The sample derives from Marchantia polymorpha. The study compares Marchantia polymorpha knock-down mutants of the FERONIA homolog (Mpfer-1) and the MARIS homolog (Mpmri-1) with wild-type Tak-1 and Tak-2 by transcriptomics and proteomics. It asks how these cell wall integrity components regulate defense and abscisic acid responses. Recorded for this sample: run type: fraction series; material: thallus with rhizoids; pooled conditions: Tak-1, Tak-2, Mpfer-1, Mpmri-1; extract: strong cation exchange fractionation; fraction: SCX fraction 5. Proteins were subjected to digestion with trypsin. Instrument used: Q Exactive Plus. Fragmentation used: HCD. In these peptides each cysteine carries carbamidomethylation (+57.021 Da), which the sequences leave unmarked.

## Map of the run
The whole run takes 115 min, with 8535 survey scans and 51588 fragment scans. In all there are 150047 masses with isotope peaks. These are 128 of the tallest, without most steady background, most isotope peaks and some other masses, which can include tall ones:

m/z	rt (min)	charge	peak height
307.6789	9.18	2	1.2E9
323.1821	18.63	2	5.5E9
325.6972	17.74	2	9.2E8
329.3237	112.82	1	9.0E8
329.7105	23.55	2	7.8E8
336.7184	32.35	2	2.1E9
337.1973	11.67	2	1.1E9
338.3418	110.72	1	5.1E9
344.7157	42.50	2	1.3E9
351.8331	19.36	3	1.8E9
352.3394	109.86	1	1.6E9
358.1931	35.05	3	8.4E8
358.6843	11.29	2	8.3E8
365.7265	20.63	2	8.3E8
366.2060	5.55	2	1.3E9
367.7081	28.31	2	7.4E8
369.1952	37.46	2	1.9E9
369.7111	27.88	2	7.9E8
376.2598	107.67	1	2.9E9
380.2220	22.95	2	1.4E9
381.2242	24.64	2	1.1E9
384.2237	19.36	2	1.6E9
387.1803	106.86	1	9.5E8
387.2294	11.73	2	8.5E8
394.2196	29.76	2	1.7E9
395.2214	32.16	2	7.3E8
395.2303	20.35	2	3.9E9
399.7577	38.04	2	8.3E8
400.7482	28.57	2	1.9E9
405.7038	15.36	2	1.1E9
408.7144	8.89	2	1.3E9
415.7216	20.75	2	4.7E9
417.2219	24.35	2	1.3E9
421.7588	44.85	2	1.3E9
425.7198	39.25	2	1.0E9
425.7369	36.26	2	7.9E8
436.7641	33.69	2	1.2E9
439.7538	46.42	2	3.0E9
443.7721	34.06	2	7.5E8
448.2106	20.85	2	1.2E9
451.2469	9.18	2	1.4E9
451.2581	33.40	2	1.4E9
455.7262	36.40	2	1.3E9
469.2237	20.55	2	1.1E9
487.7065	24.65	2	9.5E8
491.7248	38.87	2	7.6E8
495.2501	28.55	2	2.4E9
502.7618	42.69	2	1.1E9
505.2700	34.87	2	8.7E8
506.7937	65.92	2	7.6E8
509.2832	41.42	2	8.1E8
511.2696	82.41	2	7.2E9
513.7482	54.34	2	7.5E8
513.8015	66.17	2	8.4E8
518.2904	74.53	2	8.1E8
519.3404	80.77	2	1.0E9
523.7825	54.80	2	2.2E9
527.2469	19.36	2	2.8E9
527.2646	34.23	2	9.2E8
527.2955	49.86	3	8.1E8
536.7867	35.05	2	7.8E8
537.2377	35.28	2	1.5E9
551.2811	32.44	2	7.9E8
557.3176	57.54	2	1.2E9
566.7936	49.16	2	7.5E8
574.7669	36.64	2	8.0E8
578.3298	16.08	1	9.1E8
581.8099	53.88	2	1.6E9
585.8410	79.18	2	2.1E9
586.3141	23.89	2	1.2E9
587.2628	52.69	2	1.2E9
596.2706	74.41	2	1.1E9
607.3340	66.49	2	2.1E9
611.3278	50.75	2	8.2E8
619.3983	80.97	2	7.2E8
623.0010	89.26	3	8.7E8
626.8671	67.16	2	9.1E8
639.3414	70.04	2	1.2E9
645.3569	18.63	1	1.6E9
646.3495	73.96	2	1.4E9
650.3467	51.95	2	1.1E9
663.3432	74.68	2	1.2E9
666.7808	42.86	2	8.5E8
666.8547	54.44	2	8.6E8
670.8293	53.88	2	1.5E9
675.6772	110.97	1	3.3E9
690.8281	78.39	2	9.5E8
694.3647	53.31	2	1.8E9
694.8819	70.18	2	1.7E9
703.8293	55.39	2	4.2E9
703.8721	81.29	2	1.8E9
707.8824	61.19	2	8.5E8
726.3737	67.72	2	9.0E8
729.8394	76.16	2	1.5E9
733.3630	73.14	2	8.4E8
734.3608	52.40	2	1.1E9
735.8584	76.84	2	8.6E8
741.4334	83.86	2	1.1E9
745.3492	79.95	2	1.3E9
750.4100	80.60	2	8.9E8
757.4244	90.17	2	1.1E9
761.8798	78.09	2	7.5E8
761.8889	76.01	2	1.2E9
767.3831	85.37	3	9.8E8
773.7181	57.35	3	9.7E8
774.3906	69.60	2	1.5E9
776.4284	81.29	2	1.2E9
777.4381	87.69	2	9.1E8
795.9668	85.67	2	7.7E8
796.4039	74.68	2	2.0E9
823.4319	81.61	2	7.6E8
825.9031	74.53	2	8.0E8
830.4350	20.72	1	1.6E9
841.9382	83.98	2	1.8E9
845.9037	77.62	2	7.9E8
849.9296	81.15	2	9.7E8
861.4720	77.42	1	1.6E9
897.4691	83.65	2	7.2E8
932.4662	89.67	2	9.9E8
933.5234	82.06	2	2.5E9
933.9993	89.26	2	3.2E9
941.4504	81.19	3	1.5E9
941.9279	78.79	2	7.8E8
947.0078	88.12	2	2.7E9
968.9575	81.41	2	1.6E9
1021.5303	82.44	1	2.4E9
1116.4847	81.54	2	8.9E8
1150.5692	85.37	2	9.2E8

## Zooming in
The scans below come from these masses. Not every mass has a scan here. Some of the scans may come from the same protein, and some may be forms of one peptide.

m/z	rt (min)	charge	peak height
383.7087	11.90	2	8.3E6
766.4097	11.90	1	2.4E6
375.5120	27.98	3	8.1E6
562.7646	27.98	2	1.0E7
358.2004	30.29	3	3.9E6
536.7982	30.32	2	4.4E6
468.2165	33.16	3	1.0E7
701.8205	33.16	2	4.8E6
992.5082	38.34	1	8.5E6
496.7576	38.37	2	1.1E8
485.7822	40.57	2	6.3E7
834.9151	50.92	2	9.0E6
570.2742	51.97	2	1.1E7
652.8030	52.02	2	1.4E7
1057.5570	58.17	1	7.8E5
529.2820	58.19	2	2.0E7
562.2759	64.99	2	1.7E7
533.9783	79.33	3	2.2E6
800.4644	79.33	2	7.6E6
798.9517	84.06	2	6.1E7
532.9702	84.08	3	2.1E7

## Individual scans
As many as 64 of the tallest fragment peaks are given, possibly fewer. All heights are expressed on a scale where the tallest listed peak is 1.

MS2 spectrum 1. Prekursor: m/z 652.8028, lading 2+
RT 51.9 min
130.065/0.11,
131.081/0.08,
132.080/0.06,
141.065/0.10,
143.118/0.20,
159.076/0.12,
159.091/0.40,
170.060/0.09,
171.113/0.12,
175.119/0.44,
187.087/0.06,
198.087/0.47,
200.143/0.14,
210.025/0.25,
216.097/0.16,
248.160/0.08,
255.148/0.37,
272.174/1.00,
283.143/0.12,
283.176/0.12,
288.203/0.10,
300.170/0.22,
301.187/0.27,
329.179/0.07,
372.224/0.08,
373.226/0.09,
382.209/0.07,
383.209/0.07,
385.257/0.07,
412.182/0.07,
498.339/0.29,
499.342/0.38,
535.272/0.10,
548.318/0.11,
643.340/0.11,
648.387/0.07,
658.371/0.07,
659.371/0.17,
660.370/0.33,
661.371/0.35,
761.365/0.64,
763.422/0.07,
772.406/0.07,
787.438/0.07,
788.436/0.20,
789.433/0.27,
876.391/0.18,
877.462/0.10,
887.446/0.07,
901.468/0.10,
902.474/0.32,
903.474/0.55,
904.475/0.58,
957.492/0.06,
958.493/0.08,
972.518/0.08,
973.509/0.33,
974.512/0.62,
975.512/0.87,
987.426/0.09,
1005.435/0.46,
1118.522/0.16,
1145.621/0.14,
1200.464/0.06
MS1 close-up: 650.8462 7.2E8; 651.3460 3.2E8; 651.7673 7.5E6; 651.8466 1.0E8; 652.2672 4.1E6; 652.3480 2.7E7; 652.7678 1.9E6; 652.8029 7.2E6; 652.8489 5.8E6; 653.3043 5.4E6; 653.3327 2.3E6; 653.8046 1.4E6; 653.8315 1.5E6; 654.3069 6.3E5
Matched peaks: imm. W 159.091, y(2) 248.160, a(2) 272.174, b(2) 300.170, y(5) 535.272, y(7) 761.365, y(8) 876.391, y(9)-H2O 987.426, y(9) 1005.435, y(10) 1118.522
Best match: WLEDPESAETK
Assignment confidence: 99%

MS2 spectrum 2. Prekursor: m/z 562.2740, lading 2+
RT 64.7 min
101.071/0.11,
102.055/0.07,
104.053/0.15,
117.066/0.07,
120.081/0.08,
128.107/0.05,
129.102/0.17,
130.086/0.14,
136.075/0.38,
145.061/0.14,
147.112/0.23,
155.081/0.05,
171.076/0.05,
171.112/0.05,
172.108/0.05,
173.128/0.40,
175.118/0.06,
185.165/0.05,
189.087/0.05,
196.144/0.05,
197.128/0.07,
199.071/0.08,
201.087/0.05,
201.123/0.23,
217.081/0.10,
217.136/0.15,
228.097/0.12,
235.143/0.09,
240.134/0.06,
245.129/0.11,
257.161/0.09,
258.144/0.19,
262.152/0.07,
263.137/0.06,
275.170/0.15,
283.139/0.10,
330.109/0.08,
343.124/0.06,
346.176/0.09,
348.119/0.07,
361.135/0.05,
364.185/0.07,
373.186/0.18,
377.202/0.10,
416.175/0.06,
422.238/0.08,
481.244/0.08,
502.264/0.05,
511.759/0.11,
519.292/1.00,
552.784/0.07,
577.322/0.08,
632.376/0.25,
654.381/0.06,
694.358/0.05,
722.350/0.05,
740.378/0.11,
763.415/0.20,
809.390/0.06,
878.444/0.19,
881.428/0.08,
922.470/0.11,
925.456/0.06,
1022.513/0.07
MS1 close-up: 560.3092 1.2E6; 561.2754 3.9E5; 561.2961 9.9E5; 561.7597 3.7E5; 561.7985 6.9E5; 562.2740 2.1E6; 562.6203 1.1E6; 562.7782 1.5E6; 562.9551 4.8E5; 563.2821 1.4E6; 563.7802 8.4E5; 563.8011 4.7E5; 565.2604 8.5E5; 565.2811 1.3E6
Matched peaks: imm. Q 101.071, imm. M 104.053, a(2) 117.066, imm. F 120.081, y(1)-H2O 129.102, y(1)-NH3 130.086, b(2) 145.061, y(1) 147.112, internal-ST-H2O 171.076, internal-ST 189.087, internal-TD-H2O 199.071, internal-TD 217.081, b(3)-H2O 228.097, internal-PF 245.129, y(2)-H2O 257.161, y(2)-NH3 258.144, y(2) 275.170, internal-TDM-H2O 330.109, b(4)-H2O 343.124, internal-TDM 348.119, b(4) 361.135, internal-PFQ 373.186, y(3) 422.238, y(8)-H2O²⁺ 481.244, y(4)-NH3 502.264, y(4) 519.292, y(5) 632.376, y(6) 763.415, y(7) 878.444
Best match: GSTDMLPFQK
Assignment confidence: 99%

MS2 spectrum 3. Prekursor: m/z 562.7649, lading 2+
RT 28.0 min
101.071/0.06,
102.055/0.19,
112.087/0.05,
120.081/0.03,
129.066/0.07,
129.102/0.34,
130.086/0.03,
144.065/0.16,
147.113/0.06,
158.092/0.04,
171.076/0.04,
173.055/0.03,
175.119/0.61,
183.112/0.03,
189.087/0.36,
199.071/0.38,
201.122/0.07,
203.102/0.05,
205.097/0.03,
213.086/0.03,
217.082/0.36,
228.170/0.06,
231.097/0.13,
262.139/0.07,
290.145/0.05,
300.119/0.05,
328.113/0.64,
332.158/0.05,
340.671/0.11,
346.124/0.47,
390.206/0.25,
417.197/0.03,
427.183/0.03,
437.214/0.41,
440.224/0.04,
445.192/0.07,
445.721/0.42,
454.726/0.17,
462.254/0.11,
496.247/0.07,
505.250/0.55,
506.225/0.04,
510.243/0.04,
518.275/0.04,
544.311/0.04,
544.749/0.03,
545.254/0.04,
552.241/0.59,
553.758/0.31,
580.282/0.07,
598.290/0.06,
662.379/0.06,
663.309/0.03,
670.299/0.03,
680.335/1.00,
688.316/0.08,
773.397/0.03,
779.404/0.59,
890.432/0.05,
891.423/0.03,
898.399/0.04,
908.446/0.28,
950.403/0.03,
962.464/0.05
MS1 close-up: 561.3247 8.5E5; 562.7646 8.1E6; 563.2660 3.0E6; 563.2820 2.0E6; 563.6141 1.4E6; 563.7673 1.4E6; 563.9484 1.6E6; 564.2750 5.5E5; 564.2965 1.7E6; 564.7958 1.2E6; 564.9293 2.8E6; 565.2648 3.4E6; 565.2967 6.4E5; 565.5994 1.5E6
Matched peaks: imm. E 102.055, imm. R-NH3 112.087, imm. F 120.081, y(1)-NH3 158.092, y(1) 175.119, a(2) 189.087, b(2)-H2O 199.071, internal-TE-CO 203.102, internal-TE-H2O 213.086, b(2) 217.082, internal-VK 228.170, internal-TE 231.097, y(2) 290.145, b(3)-H2O 328.113, y(5)-NH3²⁺ 332.158, y(5)²⁺ 340.671, b(3) 346.124, y(6)²⁺ 390.206, a(4) 417.197, b(4)-H2O 427.183, y(3) 437.214, b(4) 445.192, y(7)-H2O²⁺ 445.721, y(7)²⁺ 454.726, y(8)-H2O²⁺ 496.247, y(8)²⁺ 505.250, internal-KDFD 506.225, y(4) 552.241, p-H2O²⁺ 553.758, y(5)-NH3 663.309, b(6)-H2O 670.299, y(5) 680.335, b(6) 688.316, y(6) 779.404, y(7)-H2O 890.432, y(7)-NH3 891.423, y(7) 908.446, b(8) 950.403
Best match: DTEVKDFDR
Assignment confidence: 99%

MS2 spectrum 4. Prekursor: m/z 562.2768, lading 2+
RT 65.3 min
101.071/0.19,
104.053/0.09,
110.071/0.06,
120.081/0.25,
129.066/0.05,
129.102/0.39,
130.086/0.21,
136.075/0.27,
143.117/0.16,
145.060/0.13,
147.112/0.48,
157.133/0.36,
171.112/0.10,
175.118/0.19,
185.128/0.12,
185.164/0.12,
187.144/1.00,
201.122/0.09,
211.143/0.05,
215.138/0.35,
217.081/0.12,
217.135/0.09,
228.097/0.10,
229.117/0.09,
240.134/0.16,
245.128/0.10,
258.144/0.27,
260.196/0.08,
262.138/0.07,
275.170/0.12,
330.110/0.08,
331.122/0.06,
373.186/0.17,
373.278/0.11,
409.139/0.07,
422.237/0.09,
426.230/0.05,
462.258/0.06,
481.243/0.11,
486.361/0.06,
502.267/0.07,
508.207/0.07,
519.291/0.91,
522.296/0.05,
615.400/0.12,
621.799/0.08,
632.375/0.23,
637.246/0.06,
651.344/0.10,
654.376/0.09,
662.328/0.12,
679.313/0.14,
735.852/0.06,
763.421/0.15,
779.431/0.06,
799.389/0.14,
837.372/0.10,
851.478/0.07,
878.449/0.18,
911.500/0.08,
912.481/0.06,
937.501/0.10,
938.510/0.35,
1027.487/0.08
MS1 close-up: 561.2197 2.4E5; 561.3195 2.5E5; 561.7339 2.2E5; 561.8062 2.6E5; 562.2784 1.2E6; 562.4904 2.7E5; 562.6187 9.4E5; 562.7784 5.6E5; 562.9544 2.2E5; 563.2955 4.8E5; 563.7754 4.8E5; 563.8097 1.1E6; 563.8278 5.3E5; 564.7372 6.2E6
Same precursor as scan 2. The peaks in common include that scan's b(2), y(1), y(2), y(3), y(4), y(5), y(6) and y(7).
Matched peaks: imm. Q 101.071, imm. M 104.053, imm. F 120.081, y(1)-H2O 129.102, y(1)-NH3 130.086, b(2) 145.060, y(1) 147.112, b(3)-H2O 228.097, y(2)-NH3 258.144, y(2) 275.170, internal-PFQ 373.186, y(3) 422.237, y(8)-H2O²⁺ 481.243, y(4)-NH3 502.267, y(4) 519.291, y(5) 632.375, y(6) 763.421, y(7) 878.449
Best match: GSTDMLPFQK
Assignment confidence: 99%

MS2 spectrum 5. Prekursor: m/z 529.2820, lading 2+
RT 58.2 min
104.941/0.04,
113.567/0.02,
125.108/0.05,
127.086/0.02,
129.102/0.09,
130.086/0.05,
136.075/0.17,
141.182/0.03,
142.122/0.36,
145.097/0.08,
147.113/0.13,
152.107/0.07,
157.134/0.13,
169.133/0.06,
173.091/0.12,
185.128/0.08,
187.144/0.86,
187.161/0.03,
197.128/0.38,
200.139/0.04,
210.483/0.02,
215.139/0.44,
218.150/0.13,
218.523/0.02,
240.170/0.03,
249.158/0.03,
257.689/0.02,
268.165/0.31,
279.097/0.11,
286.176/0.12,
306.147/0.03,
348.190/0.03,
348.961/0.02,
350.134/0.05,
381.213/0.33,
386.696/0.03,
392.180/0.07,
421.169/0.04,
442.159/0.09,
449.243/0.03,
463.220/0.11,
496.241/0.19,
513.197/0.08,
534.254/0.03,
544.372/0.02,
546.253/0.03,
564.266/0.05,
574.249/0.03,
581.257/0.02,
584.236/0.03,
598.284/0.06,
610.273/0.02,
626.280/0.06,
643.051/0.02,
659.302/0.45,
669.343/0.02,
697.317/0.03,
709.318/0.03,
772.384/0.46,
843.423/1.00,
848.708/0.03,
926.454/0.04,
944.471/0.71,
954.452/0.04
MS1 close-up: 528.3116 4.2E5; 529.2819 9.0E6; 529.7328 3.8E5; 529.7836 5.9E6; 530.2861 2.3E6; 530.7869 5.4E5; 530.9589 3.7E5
Matched peaks: y(1)-H2O 129.102, y(1)-NH3 130.086, imm. Y 136.075, internal-TA-CO 145.097, y(1) 147.113, internal-AL-CO 157.134, internal-TA 173.091, internal-AL 185.128, a(2) 187.144, b(2)-H2O 197.128, y(2)-H2O 200.139, b(2) 215.139, y(2) 218.150, b(3)-H2O 268.165, internal-YD 279.097, b(3) 286.176, internal-ALY 348.190, internal-DYA 350.134, y(3) 381.213, y(6)²⁺ 386.696, internal-LYD 392.180, internal-YDY 442.159, internal-ALYD 463.220, y(4) 496.241, internal-YDYA 513.197, y(5) 659.302, y(6) 772.384, y(7) 843.423, y(8)-H2O 926.454, y(8) 944.471
Best match: ITALYDYAK
Assignment confidence: 99%

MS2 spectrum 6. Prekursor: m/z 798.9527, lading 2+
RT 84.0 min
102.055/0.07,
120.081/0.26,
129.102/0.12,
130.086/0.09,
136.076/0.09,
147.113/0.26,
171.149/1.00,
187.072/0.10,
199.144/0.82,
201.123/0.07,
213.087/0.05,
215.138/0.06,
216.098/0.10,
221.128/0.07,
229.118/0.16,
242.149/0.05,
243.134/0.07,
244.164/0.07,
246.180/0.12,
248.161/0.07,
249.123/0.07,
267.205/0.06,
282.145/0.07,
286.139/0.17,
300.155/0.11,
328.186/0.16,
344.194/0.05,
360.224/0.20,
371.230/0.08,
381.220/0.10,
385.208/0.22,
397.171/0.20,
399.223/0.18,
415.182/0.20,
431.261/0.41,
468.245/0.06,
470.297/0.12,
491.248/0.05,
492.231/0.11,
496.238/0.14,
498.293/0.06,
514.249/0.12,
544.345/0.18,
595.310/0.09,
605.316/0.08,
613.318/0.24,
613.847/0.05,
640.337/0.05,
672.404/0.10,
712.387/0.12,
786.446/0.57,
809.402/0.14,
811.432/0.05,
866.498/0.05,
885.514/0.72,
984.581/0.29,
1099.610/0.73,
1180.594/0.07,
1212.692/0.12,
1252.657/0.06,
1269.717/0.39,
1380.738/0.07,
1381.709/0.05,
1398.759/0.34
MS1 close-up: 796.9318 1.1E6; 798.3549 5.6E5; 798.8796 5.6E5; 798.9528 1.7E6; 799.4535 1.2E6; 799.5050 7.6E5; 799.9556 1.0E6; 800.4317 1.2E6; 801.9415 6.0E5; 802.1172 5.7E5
Matched peaks: imm. E 102.055, y(1)-H2O 129.102, y(1)-NH3 130.086, y(1) 147.113, a(2) 171.149, internal-EG 187.072, b(2) 199.144, internal-VE-CO 201.123, internal-VE 229.118, internal-QI 242.149, y(2) 246.180, internal-EGL-H2O 282.145, internal-VEG 286.139, internal-EGL 300.155, b(3) 328.186, y(3) 360.224, b(4) 385.208, internal-VEGL 399.223, internal-EGLD 415.182, y(4) 431.261, a(5) 470.297, b(5) 498.293, y(5) 544.345, b(6)-H2O 595.310, b(6) 613.318, y(6) 672.404, b(7) 712.387, y(7) 786.446, y(8) 885.514, y(9) 984.581, y(10) 1099.610, y(11) 1212.692, y(12) 1269.717, y(13)-H2O 1380.738, y(13) 1398.759
Best match: VVEGLDVVNQIANVK
Assignment confidence: 99%

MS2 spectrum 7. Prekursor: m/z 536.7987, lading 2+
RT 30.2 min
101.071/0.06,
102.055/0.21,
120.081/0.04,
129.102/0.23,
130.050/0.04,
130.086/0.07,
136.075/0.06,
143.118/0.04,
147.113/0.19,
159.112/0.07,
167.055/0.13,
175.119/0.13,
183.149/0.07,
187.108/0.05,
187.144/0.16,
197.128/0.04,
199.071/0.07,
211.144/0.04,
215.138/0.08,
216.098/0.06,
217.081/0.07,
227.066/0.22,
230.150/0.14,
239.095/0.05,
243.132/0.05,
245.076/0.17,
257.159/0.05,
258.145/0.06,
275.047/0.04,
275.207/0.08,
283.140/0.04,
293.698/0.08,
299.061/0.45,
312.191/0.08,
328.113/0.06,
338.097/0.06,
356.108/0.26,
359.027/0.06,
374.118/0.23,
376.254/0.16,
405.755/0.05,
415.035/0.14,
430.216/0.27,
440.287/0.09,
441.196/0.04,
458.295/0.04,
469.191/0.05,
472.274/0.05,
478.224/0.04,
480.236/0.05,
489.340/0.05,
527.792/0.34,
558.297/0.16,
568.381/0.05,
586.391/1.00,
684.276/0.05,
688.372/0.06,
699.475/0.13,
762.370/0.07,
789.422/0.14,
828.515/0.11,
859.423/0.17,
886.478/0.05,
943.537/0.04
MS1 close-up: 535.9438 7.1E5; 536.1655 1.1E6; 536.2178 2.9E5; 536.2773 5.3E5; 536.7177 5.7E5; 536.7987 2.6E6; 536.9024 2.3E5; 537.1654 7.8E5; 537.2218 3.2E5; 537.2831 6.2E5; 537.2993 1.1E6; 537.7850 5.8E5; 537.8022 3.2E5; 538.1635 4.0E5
Matched peaks: a(1) 102.055, y(1)-H2O 129.102, y(1)-NH3 130.086, y(1) 147.113, internal-LP-CO 183.149, internal-IT-CO 187.144, internal-IT-H2O 197.128, internal-LP 211.144, internal-IT 215.138, a(2) 217.081, b(2)-H2O 227.066, internal-TK 230.150, internal-EL 243.132, b(2) 245.076, y(2) 275.207, y(5)²⁺ 293.698, internal-PIT 312.191, b(3)-H2O 356.108, b(3) 374.118, y(3) 376.254, y(7)-H2O²⁺ 405.755, internal-PITK 440.287, b(4)-H2O 469.191, y(8)²⁺ 472.274, y(4) 489.340, p-H2O²⁺ 527.792, y(5)-H2O 568.381, y(5) 586.391, y(6) 699.475, y(7) 828.515, y(8) 943.537
Best match: EDELPITKK
Assignment confidence: 99%

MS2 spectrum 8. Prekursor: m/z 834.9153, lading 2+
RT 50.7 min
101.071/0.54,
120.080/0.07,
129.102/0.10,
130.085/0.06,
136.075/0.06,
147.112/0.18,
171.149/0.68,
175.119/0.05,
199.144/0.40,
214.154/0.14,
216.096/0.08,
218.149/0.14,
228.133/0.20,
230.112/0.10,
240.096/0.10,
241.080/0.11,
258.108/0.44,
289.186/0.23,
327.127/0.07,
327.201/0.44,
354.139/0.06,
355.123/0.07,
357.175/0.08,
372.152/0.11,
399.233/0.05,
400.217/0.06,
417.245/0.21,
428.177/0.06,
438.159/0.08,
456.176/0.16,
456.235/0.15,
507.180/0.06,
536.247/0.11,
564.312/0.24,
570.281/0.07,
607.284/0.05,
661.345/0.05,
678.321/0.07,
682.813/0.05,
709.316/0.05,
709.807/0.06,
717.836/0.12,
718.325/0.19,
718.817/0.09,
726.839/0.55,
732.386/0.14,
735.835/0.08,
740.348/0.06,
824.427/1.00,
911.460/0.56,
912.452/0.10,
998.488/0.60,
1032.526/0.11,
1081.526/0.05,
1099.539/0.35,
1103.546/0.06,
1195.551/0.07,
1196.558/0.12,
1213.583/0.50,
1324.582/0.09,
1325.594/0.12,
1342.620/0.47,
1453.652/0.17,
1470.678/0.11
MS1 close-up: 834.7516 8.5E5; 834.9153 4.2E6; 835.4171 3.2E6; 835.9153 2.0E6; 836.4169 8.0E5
Matched peaks: imm. Q 101.071, imm. F 120.080, y(1)-H2O 129.102, y(1)-NH3 130.085, imm. Y 136.075, y(1) 147.112, a(2) 171.149, b(2) 199.144, internal-NT 216.096, y(2) 218.149, internal-VQ 228.133, internal-QE-CO 230.112, internal-QE-H2O 240.096, internal-QE 258.108, y(3) 289.186, b(3) 327.201, internal-QEN-H2O 354.139, internal-VQE 357.175, internal-QEN 372.152, y(4)-H2O 399.233, y(4)-NH3 400.217, y(4) 417.245, y(8)²⁺ 456.235, internal-PYFQ 536.247, y(5) 564.312, b(5) 570.281, internal-PYFQA 607.284, internal-PYFQAA 678.321, y(13)-H2O²⁺ 726.839, y(13)²⁺ 735.835, b(7)-H2O 740.348, y(7) 824.427, y(8) 911.460, y(9) 998.488, y(10)-H2O 1081.526, y(10) 1099.539, y(11)-NH3 1196.558, y(11) 1213.583, y(12)-NH3 1325.594, y(12) 1342.620, y(13)-NH3 1453.652, y(13) 1470.678
Best match: VVQENTSSPYFQAAK
Assignment confidence: 99%

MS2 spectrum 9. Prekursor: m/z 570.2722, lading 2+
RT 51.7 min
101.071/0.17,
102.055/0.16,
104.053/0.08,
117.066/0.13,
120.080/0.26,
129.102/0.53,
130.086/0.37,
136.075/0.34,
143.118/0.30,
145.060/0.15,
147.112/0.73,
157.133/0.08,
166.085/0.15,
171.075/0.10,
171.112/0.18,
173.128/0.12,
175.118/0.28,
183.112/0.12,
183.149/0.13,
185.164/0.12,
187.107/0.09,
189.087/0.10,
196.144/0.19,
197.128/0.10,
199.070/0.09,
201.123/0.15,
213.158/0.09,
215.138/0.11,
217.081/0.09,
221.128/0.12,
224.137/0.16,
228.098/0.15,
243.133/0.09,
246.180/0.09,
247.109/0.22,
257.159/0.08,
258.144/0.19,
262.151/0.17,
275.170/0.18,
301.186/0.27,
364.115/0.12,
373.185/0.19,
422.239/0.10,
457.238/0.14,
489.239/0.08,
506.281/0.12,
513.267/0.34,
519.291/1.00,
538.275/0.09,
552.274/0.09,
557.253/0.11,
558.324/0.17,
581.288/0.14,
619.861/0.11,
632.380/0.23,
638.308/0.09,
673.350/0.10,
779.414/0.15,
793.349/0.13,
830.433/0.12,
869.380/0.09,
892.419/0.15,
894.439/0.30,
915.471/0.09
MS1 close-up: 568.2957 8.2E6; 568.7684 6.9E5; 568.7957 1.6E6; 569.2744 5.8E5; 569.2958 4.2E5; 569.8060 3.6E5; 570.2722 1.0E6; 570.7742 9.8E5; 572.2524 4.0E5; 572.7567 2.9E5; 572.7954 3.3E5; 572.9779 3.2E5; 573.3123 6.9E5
Relative to scan 4, this peptide measures about 15.99 Da heavier. Recurring here: that scan's b(2), y(1), y(2), y(3), y(4) and y(5). Shifted by that mass: scan 4's y(6) to 779.414, y(7) to 894.439.
Matched peaks: imm. Q 101.071, imm. M 104.053, a(2) 117.066, imm. F 120.080, y(1)-H2O 129.102, y(1)-NH3 130.086, b(2) 145.060, y(1) 147.112, b(3)-H2O 228.098, y(2)-H2O 257.159, y(2)-NH3 258.144, y(2) 275.170, internal-TDM(+15.99) 364.115, internal-PFQ 373.185, y(3) 422.239, y(8)-H2O²⁺ 489.239, y(4) 519.291, p-CH4SO²⁺ 538.275, b(6)-CH4SO 557.253, y(5) 632.380, y(6) 779.414, y(7)-CH4SO 830.433, y(7) 894.439
Best match: GSTDM(+15.99)LPFQK
Assignment confidence: 99%

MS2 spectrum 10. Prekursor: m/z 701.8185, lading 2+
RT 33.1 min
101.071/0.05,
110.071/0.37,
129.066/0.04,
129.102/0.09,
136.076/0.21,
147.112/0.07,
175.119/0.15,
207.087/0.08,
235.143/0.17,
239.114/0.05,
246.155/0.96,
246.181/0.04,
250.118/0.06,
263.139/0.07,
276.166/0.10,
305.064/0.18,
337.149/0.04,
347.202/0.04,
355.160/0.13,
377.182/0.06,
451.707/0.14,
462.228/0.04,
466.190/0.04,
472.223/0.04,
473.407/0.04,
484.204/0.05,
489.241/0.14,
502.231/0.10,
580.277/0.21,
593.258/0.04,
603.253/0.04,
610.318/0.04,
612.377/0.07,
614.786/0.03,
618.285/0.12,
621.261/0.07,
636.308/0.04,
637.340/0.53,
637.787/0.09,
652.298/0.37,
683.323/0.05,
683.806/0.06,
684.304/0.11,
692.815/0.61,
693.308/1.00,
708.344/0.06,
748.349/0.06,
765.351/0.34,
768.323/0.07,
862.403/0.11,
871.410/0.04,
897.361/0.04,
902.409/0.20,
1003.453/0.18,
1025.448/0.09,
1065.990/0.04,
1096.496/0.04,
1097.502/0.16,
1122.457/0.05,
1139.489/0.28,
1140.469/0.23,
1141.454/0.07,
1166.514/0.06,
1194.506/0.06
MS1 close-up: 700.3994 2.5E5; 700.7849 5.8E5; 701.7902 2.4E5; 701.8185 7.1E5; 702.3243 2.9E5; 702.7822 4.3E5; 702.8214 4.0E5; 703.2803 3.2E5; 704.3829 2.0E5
Matched peaks: a(1) 101.071, imm. H 110.071, internal-AG 129.066, y(1) 175.119, internal-TH 239.114, y(2) 246.155, y(8)²⁺ 451.707, b(5)-NH3 484.204, y(5) 489.241, y(9)²⁺ 502.231, y(11)²⁺ 580.277, y(6) 618.285, b(6)-NH3 621.261, y(12)²⁺ 637.787, p-H2O²⁺ 692.815, p-NH3²⁺ 693.308, y(7) 765.351, b(7)-NH3 768.323, b(8)-NH3 897.361, y(8) 902.409, y(9) 1003.453, b(11)-H2O 1139.489, b(11)-NH3 1140.469
Best match: QN(+0.98)GVTHFEAGDAR
Assignment confidence: 99%

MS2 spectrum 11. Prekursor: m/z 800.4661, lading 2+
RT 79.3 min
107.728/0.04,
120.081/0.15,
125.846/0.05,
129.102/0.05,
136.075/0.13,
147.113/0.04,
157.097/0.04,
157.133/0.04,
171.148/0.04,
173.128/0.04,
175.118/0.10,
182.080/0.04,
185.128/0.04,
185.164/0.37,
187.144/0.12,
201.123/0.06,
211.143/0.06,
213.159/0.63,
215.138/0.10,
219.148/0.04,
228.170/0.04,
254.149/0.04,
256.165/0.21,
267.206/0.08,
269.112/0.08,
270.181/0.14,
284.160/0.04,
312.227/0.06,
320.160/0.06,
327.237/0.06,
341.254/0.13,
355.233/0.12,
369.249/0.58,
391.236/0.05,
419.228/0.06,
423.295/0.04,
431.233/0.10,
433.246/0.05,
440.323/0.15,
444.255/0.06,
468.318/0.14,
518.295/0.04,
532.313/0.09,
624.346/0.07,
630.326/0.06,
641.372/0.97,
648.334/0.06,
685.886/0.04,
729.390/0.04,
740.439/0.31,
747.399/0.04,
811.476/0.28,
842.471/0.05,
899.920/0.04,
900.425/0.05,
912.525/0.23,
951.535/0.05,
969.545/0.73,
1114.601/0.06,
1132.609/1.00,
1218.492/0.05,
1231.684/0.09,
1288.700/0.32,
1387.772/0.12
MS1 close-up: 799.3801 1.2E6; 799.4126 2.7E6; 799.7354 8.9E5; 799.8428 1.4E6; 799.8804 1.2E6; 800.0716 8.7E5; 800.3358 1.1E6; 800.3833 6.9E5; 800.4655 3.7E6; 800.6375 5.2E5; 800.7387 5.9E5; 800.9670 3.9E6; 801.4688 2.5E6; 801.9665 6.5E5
Matched peaks: internal-VG-CO 129.102, imm. Y 136.075, internal-VG 157.097, y(1) 175.118, a(2) 185.164, internal-PI 211.143, b(2) 213.159, internal-VVG 256.165, b(3) 312.227, internal-GVY 320.160, a(4) 341.254, internal-VVGV 355.233, b(4) 369.249, internal-VGVY 419.228, y(4) 431.233, a(5) 440.323, b(5) 468.318, y(6)-NH3 624.346, y(6) 641.372, y(7) 740.439, y(8) 811.476, b(9)-H2O 842.471, y(9) 912.525, y(10)-H2O 951.535, y(10) 969.545, y(11)-H2O 1114.601, y(11) 1132.609, y(12) 1231.684, y(13) 1288.700, y(14) 1387.772
Best match: IVVGVYGTAVPIGAQR
Assignment confidence: 99%

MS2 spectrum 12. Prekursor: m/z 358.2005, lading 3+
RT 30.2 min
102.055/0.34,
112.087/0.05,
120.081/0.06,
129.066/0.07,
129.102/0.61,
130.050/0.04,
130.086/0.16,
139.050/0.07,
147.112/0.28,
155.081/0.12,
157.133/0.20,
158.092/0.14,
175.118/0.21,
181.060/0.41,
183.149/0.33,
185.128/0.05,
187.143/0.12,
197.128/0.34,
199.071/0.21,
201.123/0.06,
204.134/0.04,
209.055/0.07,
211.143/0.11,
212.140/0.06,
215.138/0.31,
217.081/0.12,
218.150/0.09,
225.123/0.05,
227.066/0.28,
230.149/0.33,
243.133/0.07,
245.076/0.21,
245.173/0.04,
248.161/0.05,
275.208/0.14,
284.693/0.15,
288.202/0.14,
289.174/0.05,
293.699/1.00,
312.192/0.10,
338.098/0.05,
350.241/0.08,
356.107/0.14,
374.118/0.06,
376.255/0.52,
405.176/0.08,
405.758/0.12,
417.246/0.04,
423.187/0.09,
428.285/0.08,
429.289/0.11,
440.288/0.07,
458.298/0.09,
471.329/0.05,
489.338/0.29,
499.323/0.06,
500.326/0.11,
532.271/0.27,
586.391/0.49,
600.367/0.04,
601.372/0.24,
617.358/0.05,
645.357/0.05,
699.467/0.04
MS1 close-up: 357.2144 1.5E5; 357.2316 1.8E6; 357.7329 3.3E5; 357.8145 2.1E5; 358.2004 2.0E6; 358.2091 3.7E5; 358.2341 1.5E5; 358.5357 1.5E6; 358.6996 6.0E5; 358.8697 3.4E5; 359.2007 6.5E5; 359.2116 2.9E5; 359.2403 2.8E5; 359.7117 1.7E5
The same neutral mass as scan 7, in a different charge state and at about the same time. The peaks in common include scan 7's b(2), b(3), y(1), y(2), y(3), y(4), y(5) and y(5)²⁺.
Matched peaks: a(1) 102.055, y(1)-H2O 129.102, y(1)-NH3 130.086, y(1) 147.112, internal-LP-CO 183.149, internal-IT-CO 187.143, internal-IT-H2O 197.128, internal-LP 211.143, internal-TK-H2O 212.140, internal-IT 215.138, a(2) 217.081, internal-EL-H2O 225.123, b(2)-H2O 227.066, internal-TK 230.149, internal-EL 243.133, b(2) 245.076, y(4)²⁺ 245.173, y(2) 275.208, y(5)-H2O²⁺ 284.693, y(5)²⁺ 293.699, internal-PIT 312.192, y(6)²⁺ 350.241, b(3)-H2O 356.107, b(3) 374.118, y(3) 376.255, y(7)-H2O²⁺ 405.758, internal-PITK 440.288, y(4)-H2O 471.329, y(4) 489.338, y(5) 586.391
Best match: EDELPITKK
Assignment confidence: 99%

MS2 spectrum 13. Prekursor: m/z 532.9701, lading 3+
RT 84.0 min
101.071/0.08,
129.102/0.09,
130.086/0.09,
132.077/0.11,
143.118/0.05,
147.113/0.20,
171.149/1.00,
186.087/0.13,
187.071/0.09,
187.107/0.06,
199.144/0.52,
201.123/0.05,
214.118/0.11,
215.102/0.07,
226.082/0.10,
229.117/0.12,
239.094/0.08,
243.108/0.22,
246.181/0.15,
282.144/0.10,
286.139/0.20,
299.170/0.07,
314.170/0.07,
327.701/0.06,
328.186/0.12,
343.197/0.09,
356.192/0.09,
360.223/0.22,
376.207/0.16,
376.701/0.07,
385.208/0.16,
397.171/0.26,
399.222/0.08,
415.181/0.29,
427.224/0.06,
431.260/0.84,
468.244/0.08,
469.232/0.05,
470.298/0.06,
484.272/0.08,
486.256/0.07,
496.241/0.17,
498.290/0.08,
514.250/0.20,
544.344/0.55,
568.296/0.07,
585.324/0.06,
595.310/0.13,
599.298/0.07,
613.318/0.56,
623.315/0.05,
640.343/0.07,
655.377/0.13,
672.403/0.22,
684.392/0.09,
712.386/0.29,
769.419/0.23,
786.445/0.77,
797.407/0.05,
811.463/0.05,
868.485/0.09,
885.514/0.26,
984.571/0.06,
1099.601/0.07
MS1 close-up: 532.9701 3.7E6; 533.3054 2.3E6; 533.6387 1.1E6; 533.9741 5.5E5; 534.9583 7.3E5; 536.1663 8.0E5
The same neutral mass as scan 6, in a different charge state and at about the same time. Recurring here: scan 6's y(2), y(3), y(4), y(5), y(6), y(7), y(8) and y(10).
Matched peaks: imm. Q 101.071, y(1)-H2O 129.102, y(1)-NH3 130.086, y(1) 147.113, a(2) 171.149, internal-AN 186.087, internal-EG 187.071, internal-DV-CO 187.107, b(2) 199.144, internal-VE-CO 201.123, internal-VN 214.118, internal-DV 215.102, internal-VE 229.117, internal-NQ 243.108, y(2) 246.181, internal-VEG 286.139, internal-IAN 299.170, internal-DVV 314.170, b(3) 328.186, y(3)-NH3 343.197, internal-NQI 356.192, y(3) 360.223, b(4) 385.208, internal-VEGL 399.222, internal-EGLD 415.181, y(4) 431.260, a(5) 470.298, b(5) 498.290, y(5) 544.344, a(6) 585.324, b(6)-H2O 595.310, b(6) 613.318, y(6)-NH3 655.377, y(6) 672.403, a(7) 684.392, b(7) 712.386, y(7)-NH3 769.419, y(7) 786.445, y(8)-NH3 868.485, y(8) 885.514, y(10) 1099.601
Best match: VVEGLDVVNQIANVK
Assignment confidence: 99%

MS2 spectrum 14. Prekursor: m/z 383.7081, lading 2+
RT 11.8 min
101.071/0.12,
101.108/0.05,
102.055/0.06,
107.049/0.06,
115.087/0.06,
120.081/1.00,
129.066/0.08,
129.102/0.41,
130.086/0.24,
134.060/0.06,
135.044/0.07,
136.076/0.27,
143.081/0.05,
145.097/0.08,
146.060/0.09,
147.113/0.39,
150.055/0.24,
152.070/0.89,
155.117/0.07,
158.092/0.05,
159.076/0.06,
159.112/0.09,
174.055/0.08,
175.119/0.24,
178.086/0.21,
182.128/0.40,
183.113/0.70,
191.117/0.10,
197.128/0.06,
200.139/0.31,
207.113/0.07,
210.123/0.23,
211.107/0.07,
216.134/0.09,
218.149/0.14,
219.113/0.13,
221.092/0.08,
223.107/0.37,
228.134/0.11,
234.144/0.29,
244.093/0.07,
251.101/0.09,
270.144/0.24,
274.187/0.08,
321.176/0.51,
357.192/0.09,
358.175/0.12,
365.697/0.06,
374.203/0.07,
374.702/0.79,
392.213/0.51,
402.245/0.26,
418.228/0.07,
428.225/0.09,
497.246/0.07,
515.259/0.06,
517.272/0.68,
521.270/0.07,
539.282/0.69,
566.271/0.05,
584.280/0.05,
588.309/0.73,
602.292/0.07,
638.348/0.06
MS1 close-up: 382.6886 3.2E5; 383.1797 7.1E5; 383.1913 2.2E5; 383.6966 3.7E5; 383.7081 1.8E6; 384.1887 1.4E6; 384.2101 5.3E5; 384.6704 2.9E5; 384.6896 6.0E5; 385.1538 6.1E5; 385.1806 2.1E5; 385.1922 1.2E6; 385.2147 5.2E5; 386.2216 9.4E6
Matched peaks: a(1) 101.071, imm. K 101.108, imm. F 120.081, y(1)-H2O 129.102, y(1)-NH3 130.086, y(1) 147.113, internal-AS 159.076, internal-FA-CO 191.117, a(2) 200.139, b(2)-H2O 210.123, b(2)-NH3 211.107, y(2)-H2O 216.134, internal-FA 219.113, b(2) 228.134, y(2) 234.144, y(5)²⁺ 270.144, y(3) 321.176, b(3)-H2O 357.192, b(3)-NH3 358.175, y(4)-H2O 374.203, p-H2O²⁺ 374.702, y(4) 392.213, b(4)-H2O 428.225, b(5)-H2O 515.259, y(5)-H2O 521.270, y(5) 539.282, b(6)-H2O 602.292, y(6) 638.348
Best match: QVFASSK
Assignment confidence: 99%

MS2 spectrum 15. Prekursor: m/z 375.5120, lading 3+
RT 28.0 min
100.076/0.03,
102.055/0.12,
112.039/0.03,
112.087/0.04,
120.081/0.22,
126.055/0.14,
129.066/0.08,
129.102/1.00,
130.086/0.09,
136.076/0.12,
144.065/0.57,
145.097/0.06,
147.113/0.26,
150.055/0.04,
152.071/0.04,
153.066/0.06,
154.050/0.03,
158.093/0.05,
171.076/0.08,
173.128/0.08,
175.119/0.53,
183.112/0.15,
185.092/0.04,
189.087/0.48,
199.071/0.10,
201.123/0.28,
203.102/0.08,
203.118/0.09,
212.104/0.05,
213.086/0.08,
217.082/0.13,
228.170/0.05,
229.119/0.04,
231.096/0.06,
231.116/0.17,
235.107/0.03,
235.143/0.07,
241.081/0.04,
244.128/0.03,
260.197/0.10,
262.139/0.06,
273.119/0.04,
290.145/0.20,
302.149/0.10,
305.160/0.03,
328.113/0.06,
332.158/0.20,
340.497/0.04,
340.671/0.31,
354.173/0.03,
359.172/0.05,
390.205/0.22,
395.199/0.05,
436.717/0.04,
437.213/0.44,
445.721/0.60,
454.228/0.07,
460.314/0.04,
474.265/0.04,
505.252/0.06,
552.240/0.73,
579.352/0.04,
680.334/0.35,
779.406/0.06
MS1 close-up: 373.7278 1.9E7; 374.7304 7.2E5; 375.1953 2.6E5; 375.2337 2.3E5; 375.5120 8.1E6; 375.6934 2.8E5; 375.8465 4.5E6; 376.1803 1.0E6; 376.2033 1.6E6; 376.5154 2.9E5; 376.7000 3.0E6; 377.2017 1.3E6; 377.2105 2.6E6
Same neutral mass as scan 3, at another charge and at about the same time. Shared peaks include scan 3's y(2), y(3), y(4), y(5), y(5)²⁺, y(6), y(6)²⁺ and y(8)²⁺.
Matched peaks: imm. E 102.055, imm. R-NH3 112.087, imm. F 120.081, y(1)-NH3 158.093, y(1) 175.119, a(2) 189.087, b(2)-H2O 199.071, internal-EV-CO 201.123, internal-TE-CO 203.102, internal-TE-H2O 213.086, b(2) 217.082, internal-VK 228.170, internal-EV 229.119, internal-TE 231.096, internal-KD 244.128, y(2)-NH3 273.119, y(2) 290.145, b(3)-H2O 328.113, y(5)-NH3²⁺ 332.158, y(5)²⁺ 340.671, y(6)²⁺ 390.205, y(3) 437.213, y(7)-H2O²⁺ 445.721, y(8)²⁺ 505.252, y(4) 552.240, y(5) 680.334, y(6) 779.406
Best match: DTEVKDFDR
Assignment confidence: 99%

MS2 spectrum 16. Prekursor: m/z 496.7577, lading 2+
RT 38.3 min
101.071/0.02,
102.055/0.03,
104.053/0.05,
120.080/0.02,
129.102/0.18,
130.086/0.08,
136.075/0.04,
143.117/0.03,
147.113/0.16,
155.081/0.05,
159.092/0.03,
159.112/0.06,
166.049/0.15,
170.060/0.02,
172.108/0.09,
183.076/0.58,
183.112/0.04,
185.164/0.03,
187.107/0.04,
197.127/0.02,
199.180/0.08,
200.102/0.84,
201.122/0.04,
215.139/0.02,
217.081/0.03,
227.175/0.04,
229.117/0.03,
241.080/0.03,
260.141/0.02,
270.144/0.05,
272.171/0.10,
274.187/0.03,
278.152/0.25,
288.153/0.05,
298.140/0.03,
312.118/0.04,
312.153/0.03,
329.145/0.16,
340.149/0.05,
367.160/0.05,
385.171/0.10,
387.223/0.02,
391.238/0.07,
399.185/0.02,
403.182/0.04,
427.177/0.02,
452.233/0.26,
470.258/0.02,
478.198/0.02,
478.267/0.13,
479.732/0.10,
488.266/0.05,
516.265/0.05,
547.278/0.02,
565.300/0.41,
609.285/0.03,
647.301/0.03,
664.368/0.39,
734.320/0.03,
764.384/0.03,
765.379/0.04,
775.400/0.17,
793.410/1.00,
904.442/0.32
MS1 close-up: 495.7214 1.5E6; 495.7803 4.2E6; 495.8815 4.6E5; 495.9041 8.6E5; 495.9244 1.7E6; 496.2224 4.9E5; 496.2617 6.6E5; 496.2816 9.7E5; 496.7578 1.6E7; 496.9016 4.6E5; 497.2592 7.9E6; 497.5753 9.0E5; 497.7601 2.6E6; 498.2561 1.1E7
Matched peaks: imm. Q 101.071, imm. E 102.055, imm. M 104.053, y(1)-H2O 129.102, y(1)-NH3 130.086, y(1) 147.113, internal-VS-CO 159.112, a(2) 172.108, b(2)-NH3 183.076, internal-SL-H2O 183.112, internal-VS 187.107, b(2) 200.102, internal-SL 201.122, internal-EV 229.117, y(2)-H2O 260.141, internal-SSL-H2O 270.144, y(2) 278.152, internal-SSL 288.153, b(3)-NH3 312.118, b(3) 329.145, internal-VSSL 387.223, y(3) 391.238, internal-EVSS 403.182, y(8)-H2O²⁺ 452.233, y(4) 478.267, y(5) 565.300, y(6) 664.368, y(7)-H2O 775.400, y(7) 793.410, y(8)-NH3 904.442
Best match: AQEVSSLMK
Assignment confidence: 99%

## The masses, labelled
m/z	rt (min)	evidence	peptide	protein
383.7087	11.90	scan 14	QVFASSK	Prolyl endopeptidase (A0AAF6BXG0)
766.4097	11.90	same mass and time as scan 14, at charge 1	QVFASSK	Prolyl endopeptidase (A0AAF6BXG0)
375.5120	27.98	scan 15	DTEVKDFDR	Prolyl endopeptidase (A0AAF6BXG0)
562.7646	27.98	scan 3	DTEVKDFDR	Prolyl endopeptidase (A0AAF6BXG0)
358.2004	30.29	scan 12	EDELPITKK	PPIase cyclophilin-type domain-containing protein (A0AAF6BSZ6)
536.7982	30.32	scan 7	EDELPITKK	PPIase cyclophilin-type domain-containing protein (A0AAF6BSZ6)
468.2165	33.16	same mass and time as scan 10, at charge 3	QN(+0.98)GVTHFEAGDAR	Photosystem I reaction center subunit V, chloroplastic (A0A176VEM1)
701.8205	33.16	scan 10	QN(+0.98)GVTHFEAGDAR	Photosystem I reaction center subunit V, chloroplastic (A0A176VEM1)
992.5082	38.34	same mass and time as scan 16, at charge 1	AQEVSSLMK	Photosystem I reaction center subunit V, chloroplastic (A0A176VEM1)
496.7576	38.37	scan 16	AQEVSSLMK	Photosystem I reaction center subunit V, chloroplastic (A0A176VEM1)
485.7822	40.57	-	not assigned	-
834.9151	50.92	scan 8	VVQENTSSPYFQAAK	PPIase cyclophilin-type domain-containing protein (A0AAF6BSZ6)
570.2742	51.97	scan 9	GSTDM(+15.99)LPFQK	Prolyl endopeptidase (A0AAF6BXG0)
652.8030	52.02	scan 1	WLEDPESAETK	Prolyl endopeptidase (A0AAF6BXG0)
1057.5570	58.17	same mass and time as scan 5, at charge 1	ITALYDYAK	Prolyl endopeptidase (A0AAF6BXG0)
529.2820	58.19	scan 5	ITALYDYAK	Prolyl endopeptidase (A0AAF6BXG0)
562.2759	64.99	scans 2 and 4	GSTDMLPFQK	Prolyl endopeptidase (A0AAF6BXG0)
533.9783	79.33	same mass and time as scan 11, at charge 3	IVVGVYGTAVPIGAQR	PPIase cyclophilin-type domain-containing protein (A0AAF6BSZ6)
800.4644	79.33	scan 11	IVVGVYGTAVPIGAQR	PPIase cyclophilin-type domain-containing protein (A0AAF6BSZ6)
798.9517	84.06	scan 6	VVEGLDVVNQIANVK	PPIase cyclophilin-type domain-containing protein (A0AAF6BSZ6)
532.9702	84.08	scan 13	VVEGLDVVNQIANVK	PPIase cyclophilin-type domain-containing protein (A0AAF6BSZ6)

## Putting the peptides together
- Scans 1, 2, 3, 4, 5, 9, 14 and 15: 5 peptides of Prolyl endopeptidase (Mp_7g08530, A0AAF6BXG0). These scans cover residues 140-150, 177-185, 389-398, 539-547 and 554-560 of its 834 residues.
- Scans 6, 7, 8, 11, 12 and 13: 4 peptides of PPIase cyclophilin-type domain-containing protein (Mp_6g17300, A0AAF6BSZ6). These scans cover residues 93-101, 116-131 and 266-295 of its 326 residues.
- Scans 10 and 16: 2 peptides of Photosystem I reaction center subunit V, chloroplastic (AXG93_698s1270, A0A176VEM1). These scans cover residues 156-177 of its 215 residues.